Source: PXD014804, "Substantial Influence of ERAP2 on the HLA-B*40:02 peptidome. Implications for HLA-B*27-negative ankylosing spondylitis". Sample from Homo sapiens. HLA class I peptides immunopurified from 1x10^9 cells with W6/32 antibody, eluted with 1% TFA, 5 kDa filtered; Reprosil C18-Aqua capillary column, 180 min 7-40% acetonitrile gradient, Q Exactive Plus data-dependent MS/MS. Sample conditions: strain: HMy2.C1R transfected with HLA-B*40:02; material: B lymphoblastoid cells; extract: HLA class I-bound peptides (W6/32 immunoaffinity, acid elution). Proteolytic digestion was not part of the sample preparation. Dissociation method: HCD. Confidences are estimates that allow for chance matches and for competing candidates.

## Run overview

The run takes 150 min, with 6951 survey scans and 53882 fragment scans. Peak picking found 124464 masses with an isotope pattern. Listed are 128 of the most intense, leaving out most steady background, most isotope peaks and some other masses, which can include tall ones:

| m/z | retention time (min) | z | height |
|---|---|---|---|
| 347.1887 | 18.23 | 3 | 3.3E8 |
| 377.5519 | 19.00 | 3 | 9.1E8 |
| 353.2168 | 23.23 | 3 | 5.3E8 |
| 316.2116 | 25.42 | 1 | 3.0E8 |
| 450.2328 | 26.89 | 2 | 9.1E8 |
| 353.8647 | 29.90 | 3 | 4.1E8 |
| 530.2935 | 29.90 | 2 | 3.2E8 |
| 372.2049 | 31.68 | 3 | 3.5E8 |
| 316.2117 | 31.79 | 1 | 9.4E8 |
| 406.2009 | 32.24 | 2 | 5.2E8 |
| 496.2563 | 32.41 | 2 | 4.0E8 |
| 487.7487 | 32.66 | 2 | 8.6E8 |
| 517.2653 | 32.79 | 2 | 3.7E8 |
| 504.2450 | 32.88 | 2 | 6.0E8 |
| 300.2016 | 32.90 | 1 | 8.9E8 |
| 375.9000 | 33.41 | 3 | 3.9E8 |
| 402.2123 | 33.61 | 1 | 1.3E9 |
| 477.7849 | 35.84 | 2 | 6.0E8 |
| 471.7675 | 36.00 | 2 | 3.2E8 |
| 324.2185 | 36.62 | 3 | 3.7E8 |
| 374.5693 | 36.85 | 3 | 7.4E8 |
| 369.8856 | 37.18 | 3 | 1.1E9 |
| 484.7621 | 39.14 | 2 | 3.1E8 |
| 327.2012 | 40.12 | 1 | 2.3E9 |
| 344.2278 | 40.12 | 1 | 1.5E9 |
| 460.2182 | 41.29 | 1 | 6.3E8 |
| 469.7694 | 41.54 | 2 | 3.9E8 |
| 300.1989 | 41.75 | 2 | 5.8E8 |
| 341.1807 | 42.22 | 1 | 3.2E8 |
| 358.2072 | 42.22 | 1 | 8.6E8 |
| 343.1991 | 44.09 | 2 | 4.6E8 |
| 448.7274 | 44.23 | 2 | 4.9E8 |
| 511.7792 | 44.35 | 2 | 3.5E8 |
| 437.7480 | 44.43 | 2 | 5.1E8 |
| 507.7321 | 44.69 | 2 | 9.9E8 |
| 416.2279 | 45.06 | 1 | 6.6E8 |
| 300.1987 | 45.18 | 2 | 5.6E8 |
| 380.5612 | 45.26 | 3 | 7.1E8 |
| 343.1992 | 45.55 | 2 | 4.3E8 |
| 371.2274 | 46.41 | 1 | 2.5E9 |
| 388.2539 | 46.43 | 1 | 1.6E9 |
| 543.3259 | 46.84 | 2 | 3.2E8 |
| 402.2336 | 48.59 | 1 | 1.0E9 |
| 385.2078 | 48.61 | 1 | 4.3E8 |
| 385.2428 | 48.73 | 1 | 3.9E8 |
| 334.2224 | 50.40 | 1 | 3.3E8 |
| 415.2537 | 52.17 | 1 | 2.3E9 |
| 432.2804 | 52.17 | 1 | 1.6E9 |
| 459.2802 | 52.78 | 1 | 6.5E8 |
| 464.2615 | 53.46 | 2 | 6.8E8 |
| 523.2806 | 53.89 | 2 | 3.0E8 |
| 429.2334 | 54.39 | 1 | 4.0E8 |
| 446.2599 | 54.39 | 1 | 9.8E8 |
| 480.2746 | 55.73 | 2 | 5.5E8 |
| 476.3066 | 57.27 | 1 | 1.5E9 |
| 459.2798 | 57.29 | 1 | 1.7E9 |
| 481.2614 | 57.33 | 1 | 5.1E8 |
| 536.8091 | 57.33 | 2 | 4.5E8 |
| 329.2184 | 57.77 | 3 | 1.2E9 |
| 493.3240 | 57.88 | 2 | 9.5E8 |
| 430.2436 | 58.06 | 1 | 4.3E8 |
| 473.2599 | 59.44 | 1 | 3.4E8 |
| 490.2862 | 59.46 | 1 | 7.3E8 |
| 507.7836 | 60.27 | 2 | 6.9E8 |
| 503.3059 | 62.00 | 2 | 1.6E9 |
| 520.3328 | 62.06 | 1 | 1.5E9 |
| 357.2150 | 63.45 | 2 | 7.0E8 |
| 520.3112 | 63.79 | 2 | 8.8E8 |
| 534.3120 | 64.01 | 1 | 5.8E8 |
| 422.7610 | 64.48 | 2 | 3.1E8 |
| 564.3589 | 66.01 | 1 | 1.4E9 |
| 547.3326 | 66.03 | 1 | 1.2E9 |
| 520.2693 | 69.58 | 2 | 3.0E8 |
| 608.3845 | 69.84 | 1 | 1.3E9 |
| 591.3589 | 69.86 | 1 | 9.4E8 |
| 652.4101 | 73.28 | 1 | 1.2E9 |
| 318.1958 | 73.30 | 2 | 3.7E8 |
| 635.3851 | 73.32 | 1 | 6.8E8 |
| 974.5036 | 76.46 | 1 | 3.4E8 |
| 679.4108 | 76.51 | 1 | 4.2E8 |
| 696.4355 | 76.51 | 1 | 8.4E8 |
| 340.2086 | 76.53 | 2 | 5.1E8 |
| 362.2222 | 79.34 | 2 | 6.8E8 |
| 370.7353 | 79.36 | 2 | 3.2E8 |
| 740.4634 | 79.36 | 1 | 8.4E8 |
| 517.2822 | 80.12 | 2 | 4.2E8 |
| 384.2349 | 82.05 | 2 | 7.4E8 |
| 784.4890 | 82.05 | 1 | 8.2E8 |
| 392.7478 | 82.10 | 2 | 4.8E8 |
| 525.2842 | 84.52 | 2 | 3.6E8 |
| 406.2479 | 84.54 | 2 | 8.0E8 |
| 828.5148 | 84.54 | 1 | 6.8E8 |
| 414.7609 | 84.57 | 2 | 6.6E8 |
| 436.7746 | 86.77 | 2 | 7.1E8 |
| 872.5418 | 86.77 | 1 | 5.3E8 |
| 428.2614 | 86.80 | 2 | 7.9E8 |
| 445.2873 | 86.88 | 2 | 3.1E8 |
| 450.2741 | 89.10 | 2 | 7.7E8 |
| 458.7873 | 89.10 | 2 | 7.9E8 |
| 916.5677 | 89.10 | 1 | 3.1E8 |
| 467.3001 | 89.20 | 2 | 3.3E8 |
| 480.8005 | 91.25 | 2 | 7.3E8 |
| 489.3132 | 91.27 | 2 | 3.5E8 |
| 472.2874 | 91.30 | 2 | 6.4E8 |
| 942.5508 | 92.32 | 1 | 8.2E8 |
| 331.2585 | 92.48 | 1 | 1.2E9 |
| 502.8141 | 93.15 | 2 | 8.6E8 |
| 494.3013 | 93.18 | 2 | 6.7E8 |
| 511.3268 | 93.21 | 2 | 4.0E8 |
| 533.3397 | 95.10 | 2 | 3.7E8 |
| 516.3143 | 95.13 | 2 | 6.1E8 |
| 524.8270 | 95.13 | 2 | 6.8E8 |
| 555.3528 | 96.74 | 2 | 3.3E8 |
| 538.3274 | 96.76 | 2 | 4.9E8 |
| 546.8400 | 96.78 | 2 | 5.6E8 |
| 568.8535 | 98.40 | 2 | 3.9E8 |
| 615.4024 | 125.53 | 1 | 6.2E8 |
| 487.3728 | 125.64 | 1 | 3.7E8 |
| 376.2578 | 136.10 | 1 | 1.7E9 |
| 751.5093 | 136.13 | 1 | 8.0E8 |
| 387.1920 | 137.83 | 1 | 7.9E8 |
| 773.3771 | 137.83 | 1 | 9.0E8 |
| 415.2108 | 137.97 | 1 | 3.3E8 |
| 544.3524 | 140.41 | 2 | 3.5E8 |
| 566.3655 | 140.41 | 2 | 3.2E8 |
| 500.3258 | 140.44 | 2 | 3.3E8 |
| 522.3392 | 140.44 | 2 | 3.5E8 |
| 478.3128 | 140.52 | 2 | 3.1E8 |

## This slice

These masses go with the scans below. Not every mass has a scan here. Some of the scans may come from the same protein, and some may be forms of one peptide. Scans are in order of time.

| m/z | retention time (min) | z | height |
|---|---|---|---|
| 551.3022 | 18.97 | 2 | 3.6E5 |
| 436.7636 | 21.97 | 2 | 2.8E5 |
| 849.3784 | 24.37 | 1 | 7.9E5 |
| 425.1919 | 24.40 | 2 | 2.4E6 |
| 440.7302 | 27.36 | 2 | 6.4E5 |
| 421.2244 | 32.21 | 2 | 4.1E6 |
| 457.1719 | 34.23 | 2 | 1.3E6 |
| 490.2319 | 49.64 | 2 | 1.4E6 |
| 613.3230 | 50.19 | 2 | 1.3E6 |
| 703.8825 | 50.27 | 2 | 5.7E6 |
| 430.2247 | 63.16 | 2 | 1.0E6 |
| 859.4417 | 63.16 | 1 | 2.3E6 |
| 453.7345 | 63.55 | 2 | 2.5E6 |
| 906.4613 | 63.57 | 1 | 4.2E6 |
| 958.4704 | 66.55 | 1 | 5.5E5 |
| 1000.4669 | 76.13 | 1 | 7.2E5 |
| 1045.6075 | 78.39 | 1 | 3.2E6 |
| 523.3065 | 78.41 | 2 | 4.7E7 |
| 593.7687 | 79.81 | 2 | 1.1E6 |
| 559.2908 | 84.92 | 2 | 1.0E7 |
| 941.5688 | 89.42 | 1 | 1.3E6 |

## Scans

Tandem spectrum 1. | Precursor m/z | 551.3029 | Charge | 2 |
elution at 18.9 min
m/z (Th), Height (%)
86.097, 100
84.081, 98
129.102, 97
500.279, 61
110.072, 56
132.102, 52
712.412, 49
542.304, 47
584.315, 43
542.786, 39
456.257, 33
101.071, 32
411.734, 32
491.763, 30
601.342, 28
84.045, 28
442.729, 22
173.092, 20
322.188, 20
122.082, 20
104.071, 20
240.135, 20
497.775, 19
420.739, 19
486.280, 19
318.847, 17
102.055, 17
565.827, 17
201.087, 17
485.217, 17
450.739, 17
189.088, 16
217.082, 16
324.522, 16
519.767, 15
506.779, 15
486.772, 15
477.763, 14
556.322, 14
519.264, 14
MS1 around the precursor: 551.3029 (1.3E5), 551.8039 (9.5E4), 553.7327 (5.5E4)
Peak assignments:
86.097 → imm. L/I
84.081 → imm. K-17
500.279 → y5-18
712.412 → b6
542.304 → parent-18(2+)
584.315 → b5
542.786 → parent-17(2+)
456.257 → b8(2+)
101.071 → imm. Q
411.734 → b7-18(2+)
84.045 → imm. E-18
173.092 → y2-18
497.775 → b9-18(2+)
420.739 → b7(2+)
102.055 → imm. E
506.779 → b9(2+)
556.322 → a5
Top candidate: REANIKQATA - moderate

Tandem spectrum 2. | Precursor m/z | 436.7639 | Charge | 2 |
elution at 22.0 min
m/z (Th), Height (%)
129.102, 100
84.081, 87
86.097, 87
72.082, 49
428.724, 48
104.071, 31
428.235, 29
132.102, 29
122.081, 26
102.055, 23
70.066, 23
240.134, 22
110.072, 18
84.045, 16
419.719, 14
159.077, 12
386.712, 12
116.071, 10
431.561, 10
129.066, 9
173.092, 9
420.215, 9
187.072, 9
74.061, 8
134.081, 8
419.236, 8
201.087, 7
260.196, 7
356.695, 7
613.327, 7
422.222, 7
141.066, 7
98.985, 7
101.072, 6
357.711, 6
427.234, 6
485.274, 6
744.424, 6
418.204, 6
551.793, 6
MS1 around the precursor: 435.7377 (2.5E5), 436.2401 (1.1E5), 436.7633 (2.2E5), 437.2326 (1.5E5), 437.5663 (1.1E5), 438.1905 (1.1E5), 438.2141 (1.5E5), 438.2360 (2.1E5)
Peak assignments:
84.081 → imm. K-17
86.097 → imm. L/I
132.102 → y1
102.055 → imm. E
240.134 → b2-18
84.045 → imm. E-18
260.196 → y2
613.327 → b5
101.072 → imm. Q
485.274 → b4
744.424 → y6
Top candidate: KELNQKL - low; alternatively KENLQKL - very low
The fragments do not clearly separate these candidates.

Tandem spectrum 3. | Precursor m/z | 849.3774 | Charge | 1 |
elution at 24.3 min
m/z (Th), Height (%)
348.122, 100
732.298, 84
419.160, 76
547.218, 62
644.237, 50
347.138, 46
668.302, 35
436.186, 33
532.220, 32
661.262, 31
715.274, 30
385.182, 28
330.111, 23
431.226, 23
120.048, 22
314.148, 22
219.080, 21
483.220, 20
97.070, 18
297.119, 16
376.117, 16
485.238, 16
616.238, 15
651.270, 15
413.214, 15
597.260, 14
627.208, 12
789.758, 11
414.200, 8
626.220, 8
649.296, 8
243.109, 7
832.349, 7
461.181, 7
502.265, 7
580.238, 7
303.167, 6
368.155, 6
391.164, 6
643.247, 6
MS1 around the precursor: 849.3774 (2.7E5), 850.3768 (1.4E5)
Peak assignments:
348.122 → b3
732.298 → b7
419.160 → b4
547.218 → b5
644.237 → b6-17
347.138 → M(ox)AQ internal
668.302 → b7-64
661.262 → b6
715.274 → b7-17
385.182 → AQNA internal
431.226 → y4
314.148 → AQN internal
219.080 → M(ox)A internal
483.220 → b5-64
485.238 → y5-17
413.214 → y4-18
597.260 → b6-64
414.200 → y4-17
649.296 → y6
243.109 → QN internal
832.349 → parent-17
461.181 → M(ox)AQN internal
502.265 → y5
303.167 → y3
391.164 → a4
643.247 → b6-18
Top candidate: AEM(ox)AQNAV - very high

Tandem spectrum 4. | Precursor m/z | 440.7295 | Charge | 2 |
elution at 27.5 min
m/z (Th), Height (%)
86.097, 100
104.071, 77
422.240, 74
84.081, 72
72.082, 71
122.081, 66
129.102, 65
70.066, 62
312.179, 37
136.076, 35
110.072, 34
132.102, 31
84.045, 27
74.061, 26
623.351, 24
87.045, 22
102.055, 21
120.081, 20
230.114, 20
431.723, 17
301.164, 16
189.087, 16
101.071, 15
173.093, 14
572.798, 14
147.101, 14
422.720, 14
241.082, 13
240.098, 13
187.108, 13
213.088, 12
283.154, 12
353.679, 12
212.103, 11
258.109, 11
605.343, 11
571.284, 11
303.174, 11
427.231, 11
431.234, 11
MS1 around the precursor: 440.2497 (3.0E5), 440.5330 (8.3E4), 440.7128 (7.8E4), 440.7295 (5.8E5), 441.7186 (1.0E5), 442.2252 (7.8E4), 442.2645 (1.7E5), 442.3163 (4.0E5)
Peak assignments:
72.082 → imm. V
70.066 → imm. P
312.179 → y6(2+)
110.072 → imm. H
84.045 → imm. E-18
74.061 → imm. T
623.351 → y6
102.055 → imm. E
230.114 → a2
431.723 → parent-18(2+)
101.071 → a1
241.082 → b2-17
240.098 → b2-18
258.109 → b2
605.343 → y6-18
303.174 → y6-18(2+)
427.231 → y4
Top candidate: QEPVAHTV - moderate

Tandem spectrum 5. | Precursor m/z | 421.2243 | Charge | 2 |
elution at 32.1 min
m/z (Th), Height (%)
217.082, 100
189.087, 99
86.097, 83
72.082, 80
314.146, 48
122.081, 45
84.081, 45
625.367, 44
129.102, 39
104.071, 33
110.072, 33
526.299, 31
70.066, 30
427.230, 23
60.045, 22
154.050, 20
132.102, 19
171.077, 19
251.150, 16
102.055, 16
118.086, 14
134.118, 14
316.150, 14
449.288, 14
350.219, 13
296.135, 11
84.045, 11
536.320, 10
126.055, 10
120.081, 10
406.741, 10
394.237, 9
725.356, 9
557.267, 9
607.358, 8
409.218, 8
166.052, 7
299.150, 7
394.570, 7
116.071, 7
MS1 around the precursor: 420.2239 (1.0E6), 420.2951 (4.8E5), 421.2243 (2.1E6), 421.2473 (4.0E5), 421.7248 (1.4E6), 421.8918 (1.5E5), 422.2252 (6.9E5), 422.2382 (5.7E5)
Peak assignments:
217.082 → b2
189.087 → a2
86.097 → imm. L/I
72.082 → imm. V
314.146 → y3
625.367 → y6
110.072 → imm. H
526.299 → y5
427.230 → y4
60.045 → a1
251.150 → IH internal
102.055 → imm. E
316.150 → b3
449.288 → VVIH internal
350.219 → VIH internal
296.135 → y3-18
84.045 → imm. E-18
607.358 → y6-18
409.218 → y4-18
Top candidate: SEVVIHSA - very high

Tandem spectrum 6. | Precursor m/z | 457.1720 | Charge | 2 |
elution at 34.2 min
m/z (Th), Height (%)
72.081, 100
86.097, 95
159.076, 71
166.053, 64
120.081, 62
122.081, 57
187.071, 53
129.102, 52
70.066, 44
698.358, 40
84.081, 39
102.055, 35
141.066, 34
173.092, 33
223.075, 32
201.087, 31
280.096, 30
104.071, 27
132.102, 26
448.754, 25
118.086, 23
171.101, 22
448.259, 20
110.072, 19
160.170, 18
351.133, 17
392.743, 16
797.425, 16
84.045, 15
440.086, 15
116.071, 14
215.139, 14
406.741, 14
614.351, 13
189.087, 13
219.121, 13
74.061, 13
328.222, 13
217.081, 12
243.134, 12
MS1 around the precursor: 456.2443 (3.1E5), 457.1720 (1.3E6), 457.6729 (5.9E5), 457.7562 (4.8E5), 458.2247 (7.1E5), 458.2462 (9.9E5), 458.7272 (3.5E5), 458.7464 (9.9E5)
Peak assignments:
159.076 → a2
166.053 → y1
120.081 → imm. F
187.071 → b2
102.055 → imm. E
223.075 → y2
280.096 → y3
351.133 → y4
84.045 → imm. E-18
Top candidate: GEFDNAGGM(ox) - very high

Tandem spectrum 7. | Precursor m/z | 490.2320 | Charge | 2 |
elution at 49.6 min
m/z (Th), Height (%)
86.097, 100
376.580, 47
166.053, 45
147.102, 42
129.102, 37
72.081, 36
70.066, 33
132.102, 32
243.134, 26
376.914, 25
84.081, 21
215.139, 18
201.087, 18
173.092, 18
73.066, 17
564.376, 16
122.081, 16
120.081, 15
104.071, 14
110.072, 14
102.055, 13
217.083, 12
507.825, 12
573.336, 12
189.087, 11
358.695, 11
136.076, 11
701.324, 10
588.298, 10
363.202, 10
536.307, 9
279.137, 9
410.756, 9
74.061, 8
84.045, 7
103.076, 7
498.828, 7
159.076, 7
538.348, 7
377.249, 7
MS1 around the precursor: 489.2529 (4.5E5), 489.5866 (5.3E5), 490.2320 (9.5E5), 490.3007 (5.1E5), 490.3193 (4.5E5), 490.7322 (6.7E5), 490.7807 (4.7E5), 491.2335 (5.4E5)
Peak assignments:
86.097 → imm. L/I
166.053 → y1
72.081 → imm. V
215.139 → y2-64
120.081 → imm. F
110.072 → imm. H
102.055 → imm. E
217.083 → b2
189.087 → a2
701.324 → b6
279.137 → y2
74.061 → imm. T
84.045 → imm. E-18
Top candidate: SEHTVFIM(ox) - low

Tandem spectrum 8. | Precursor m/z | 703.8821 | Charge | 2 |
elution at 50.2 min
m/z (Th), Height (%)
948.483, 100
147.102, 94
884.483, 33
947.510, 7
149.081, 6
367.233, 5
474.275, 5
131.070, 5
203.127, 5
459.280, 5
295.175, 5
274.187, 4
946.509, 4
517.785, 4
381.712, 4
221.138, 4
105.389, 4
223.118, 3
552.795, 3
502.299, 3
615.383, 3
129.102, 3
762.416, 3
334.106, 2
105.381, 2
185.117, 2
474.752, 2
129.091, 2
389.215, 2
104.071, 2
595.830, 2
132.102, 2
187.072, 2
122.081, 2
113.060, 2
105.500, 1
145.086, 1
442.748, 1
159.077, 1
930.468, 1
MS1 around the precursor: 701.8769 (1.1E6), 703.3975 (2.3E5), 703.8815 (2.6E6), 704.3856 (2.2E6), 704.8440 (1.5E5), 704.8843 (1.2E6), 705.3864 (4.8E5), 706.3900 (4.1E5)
Peak assignments: none made
Top candidate: unknown

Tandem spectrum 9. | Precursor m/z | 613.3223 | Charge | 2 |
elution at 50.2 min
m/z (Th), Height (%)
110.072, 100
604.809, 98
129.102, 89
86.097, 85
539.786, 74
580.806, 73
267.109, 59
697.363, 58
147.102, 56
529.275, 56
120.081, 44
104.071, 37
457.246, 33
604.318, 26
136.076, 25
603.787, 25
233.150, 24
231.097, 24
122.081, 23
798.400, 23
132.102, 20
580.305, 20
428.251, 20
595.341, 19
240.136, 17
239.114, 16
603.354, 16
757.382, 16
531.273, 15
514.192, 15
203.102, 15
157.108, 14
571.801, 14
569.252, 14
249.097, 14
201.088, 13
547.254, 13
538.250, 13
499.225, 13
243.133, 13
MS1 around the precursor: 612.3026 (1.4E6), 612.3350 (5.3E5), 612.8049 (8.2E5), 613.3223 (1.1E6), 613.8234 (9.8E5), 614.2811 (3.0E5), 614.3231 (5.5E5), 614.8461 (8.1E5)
Peak assignments:
604.809 → parent-17(2+)
697.363 → y5
529.275 → b4
120.081 → imm. F
457.246 → b7(2+)
604.318 → parent-18(2+)
757.382 → b6
Top candidate: REKDVERFF - high

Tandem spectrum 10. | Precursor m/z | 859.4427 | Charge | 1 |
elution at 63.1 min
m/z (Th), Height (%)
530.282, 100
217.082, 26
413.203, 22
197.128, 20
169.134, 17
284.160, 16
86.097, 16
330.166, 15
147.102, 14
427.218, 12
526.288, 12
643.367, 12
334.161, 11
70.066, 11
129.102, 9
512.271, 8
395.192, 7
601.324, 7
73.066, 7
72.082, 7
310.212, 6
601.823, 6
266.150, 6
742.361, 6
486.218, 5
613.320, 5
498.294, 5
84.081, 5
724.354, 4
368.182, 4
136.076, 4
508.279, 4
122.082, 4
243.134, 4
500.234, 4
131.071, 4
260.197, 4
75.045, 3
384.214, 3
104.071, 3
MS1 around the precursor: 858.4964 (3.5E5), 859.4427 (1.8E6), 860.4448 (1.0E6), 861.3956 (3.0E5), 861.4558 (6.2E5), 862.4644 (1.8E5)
Peak assignments:
530.282 → y5
217.082 → b2
413.203 → PVSE internal
197.128 → PV internal
169.134 → PV-28 internal
284.160 → PVS internal
86.097 → imm. L/I
330.166 → b3
427.218 → b4
526.288 → b5
643.367 → y6
334.161 → y3
70.066 → imm. P
512.271 → y5-18
72.082 → imm. V
310.212 → LPV internal
266.150 → PVS-18 internal
742.361 → b7
613.320 → b6
498.294 → a5
724.354 → b7-18
508.279 → b5-18
243.134 → EL internal
Top candidate: SELPVSEV - very high

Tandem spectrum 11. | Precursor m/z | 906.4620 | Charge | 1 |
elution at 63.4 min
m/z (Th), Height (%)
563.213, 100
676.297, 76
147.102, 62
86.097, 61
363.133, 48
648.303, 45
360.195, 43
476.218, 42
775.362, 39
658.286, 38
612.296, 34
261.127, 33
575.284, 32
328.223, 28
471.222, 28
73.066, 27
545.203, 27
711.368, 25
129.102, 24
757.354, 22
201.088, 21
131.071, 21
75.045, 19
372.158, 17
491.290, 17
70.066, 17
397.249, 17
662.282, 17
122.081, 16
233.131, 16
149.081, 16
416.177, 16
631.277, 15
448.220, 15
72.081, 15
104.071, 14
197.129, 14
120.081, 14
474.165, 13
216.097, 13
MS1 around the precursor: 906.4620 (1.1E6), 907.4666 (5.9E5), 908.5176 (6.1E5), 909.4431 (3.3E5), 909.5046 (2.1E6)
Peak assignments:
563.213 → b5
676.297 → b6
86.097 → imm. L/I
363.133 → SQM(ox) internal
648.303 → a6
360.195 → M(ox)IV internal
476.218 → SQM(ox)I internal
775.362 → b7
658.286 → b6-18
612.296 → b6-64
545.203 → b5-18
711.368 → b7-64
757.354 → b7-18
201.088 → b2
491.290 → y4
416.177 → b4
72.081 → imm. V
Top candidate: AESQM(ox)IVL - very high

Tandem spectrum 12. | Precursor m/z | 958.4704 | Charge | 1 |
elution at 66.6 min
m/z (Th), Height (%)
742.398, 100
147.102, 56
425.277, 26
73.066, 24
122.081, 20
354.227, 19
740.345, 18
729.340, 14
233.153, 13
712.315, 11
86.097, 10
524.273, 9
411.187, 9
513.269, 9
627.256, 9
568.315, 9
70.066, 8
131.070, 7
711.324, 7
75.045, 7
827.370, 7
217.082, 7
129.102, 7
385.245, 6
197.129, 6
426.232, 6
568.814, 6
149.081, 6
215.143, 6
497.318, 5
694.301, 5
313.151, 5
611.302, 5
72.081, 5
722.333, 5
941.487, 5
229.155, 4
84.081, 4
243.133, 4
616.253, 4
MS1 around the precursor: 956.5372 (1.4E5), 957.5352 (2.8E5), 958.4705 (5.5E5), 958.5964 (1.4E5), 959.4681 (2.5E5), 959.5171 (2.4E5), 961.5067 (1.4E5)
Peak assignments:
742.398 → y7
740.345 → b7
86.097 → imm. L/I
524.273 → PPSEI internal
411.187 → b4
627.256 → b6
70.066 → imm. P
827.370 → b8
217.082 → b2
611.302 → PPSEIS internal
722.333 → b7-18
Top candidate: SEPPSEISL - very high

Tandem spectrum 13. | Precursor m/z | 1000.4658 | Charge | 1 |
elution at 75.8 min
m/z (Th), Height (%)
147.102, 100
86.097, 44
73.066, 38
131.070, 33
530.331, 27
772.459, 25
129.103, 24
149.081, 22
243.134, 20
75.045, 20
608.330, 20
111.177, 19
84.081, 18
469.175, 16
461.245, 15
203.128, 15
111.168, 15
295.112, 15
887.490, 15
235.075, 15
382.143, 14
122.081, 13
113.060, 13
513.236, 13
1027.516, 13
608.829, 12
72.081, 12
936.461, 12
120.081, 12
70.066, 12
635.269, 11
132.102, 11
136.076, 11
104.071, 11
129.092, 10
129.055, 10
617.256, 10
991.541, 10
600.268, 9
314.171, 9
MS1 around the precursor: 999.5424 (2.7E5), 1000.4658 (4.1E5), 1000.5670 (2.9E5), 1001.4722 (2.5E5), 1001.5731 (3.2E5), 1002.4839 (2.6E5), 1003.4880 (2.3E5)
Peak assignments:
86.097 → imm. L/I
243.134 → b2
513.236 → y4
936.461 → parent-64
120.081 → imm. F
635.269 → b6
132.102 → y1
617.256 → b6-18
600.268 → y5
314.171 → b3
Top candidate: IEASSM(ox)FSL - very high

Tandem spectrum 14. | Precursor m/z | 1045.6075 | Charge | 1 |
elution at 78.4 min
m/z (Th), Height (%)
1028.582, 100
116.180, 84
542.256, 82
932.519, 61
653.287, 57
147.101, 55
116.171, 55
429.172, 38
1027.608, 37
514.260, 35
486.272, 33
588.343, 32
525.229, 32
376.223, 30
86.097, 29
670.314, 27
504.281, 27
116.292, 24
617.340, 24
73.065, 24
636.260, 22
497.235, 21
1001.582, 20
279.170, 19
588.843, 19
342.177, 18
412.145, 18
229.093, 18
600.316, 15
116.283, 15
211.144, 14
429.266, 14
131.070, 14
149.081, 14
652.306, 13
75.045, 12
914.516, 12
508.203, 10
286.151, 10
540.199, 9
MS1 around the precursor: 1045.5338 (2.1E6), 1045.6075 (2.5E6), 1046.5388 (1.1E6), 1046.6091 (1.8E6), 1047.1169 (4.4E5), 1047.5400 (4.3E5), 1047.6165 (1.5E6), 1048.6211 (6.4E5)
Peak assignments:
1028.582 → parent-17
1027.608 → parent-18
86.097 → imm. L/I
617.340 → b5
600.316 → b5-17
429.266 → y4
914.516 → b8
286.151 → b2
Top candidate: REFIAPVTL - high
Apparently also in the isolation window: AENNIQPIF (1+), giving y2 279.170, y3 376.223, b4 429.172, y4 504.281, b5 542.256, b6 670.314

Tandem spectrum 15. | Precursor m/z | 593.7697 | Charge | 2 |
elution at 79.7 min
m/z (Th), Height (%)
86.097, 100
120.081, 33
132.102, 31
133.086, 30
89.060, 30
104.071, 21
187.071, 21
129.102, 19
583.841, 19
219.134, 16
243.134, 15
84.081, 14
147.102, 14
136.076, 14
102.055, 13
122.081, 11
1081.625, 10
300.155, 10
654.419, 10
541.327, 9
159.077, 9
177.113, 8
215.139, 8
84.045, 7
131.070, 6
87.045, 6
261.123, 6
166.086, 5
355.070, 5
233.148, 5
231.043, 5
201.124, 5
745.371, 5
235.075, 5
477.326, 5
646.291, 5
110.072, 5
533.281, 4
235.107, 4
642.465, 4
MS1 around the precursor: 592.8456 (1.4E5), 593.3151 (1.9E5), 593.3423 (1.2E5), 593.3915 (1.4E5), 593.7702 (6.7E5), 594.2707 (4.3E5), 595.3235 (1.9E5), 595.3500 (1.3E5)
Peak assignments:
86.097 → imm. L/I
120.081 → imm. F
132.102 → y1
187.071 → b2
219.134 → y2
243.134 → EI internal
102.055 → imm. E
300.155 → b3
159.077 → a2
215.139 → EI-28 internal
84.045 → imm. E-18
201.124 → y2-18
235.075 → SM(ox) internal
235.107 → FS internal
Top candidate: GEIEASSM(ox)FSL - high

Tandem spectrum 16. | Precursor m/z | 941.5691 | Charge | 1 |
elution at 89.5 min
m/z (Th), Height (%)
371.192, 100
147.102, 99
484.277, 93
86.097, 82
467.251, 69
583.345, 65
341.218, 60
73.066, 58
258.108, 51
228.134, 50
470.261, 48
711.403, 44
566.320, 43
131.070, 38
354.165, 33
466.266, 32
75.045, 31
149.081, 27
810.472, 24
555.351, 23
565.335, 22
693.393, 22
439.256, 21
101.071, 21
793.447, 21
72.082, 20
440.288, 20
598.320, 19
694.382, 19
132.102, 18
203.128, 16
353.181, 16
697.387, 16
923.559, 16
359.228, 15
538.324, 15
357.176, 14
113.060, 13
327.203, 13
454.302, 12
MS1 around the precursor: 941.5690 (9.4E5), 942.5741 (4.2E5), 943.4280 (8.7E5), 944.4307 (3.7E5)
Peak assignments:
371.192 → b3
484.277 → b4
86.097 → imm. L/I
467.251 → b4-17
583.345 → b5
341.218 → y3-18
258.108 → b2
228.134 → VQ internal
711.403 → b6
566.320 → b5-17
466.266 → b4-18
810.472 → b7
555.351 → a5
565.335 → b5-18
693.393 → b6-18
101.071 → a1
793.447 → b7-17
72.082 → imm. V
440.288 → y4-18
694.382 → b6-17
132.102 → y1
923.559 → parent-18
359.228 → y3
327.203 → VQV internal
454.302 → ILVQ internal
Top candidate: QEILVQVI - very high

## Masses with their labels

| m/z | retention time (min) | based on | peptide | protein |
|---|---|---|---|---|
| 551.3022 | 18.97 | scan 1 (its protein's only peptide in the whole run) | REANIKQATA (uncertain) | RAB3IP, if the peptide is right (rests on one peptide) |
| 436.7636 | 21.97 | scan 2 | KELNQKL (uncertain) | - |
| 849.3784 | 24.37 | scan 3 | AEM(ox)AQNAV | CTNNB1 |
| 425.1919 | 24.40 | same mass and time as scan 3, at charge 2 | AEM(ox)AQNAV | CTNNB1 |
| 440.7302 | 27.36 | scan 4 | QEPVAHTV (uncertain) | SASH3, if the peptide is right |
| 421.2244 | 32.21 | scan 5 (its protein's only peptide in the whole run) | SEVVIHSA | DPH6 (rests on one peptide) |
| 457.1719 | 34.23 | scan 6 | GEFDNAGGM(ox) | PPP1CB |
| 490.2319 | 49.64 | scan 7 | SEHTVFIM(ox) (uncertain) | DENND4C, if the peptide is right |
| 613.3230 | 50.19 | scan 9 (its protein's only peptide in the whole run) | REKDVERFF | SRSF5 (rests on one peptide) |
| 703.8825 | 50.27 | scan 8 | unassigned | - |
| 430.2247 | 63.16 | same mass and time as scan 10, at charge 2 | SELPVSEV | ATP2C1 |
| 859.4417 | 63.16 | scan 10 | SELPVSEV | ATP2C1 |
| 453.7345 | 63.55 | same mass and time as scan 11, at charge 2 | AESQM(ox)IVL | ITGAL |
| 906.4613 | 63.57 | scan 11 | AESQM(ox)IVL | ITGAL |
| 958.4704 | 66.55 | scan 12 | SEPPSEISL | COPB1 |
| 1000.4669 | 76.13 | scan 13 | IEASSM(ox)FSL | ITGAL |
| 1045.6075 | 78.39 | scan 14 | REFIAPVTL | PLOD2 |
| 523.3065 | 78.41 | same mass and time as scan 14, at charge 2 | REFIAPVTL | PLOD2 |
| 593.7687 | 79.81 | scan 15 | GEIEASSM(ox)FSL | ITGAL |
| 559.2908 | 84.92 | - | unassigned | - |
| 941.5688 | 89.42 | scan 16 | QEILVQVI | ITGAL |

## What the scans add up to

- Scans 11, 13, 15 and 16: 4 peptides of Integrin alpha-L (ITGAL, P20701). These scans cover residues 603-610, 1027-1034 and 1041-1051 of its 1170 residues.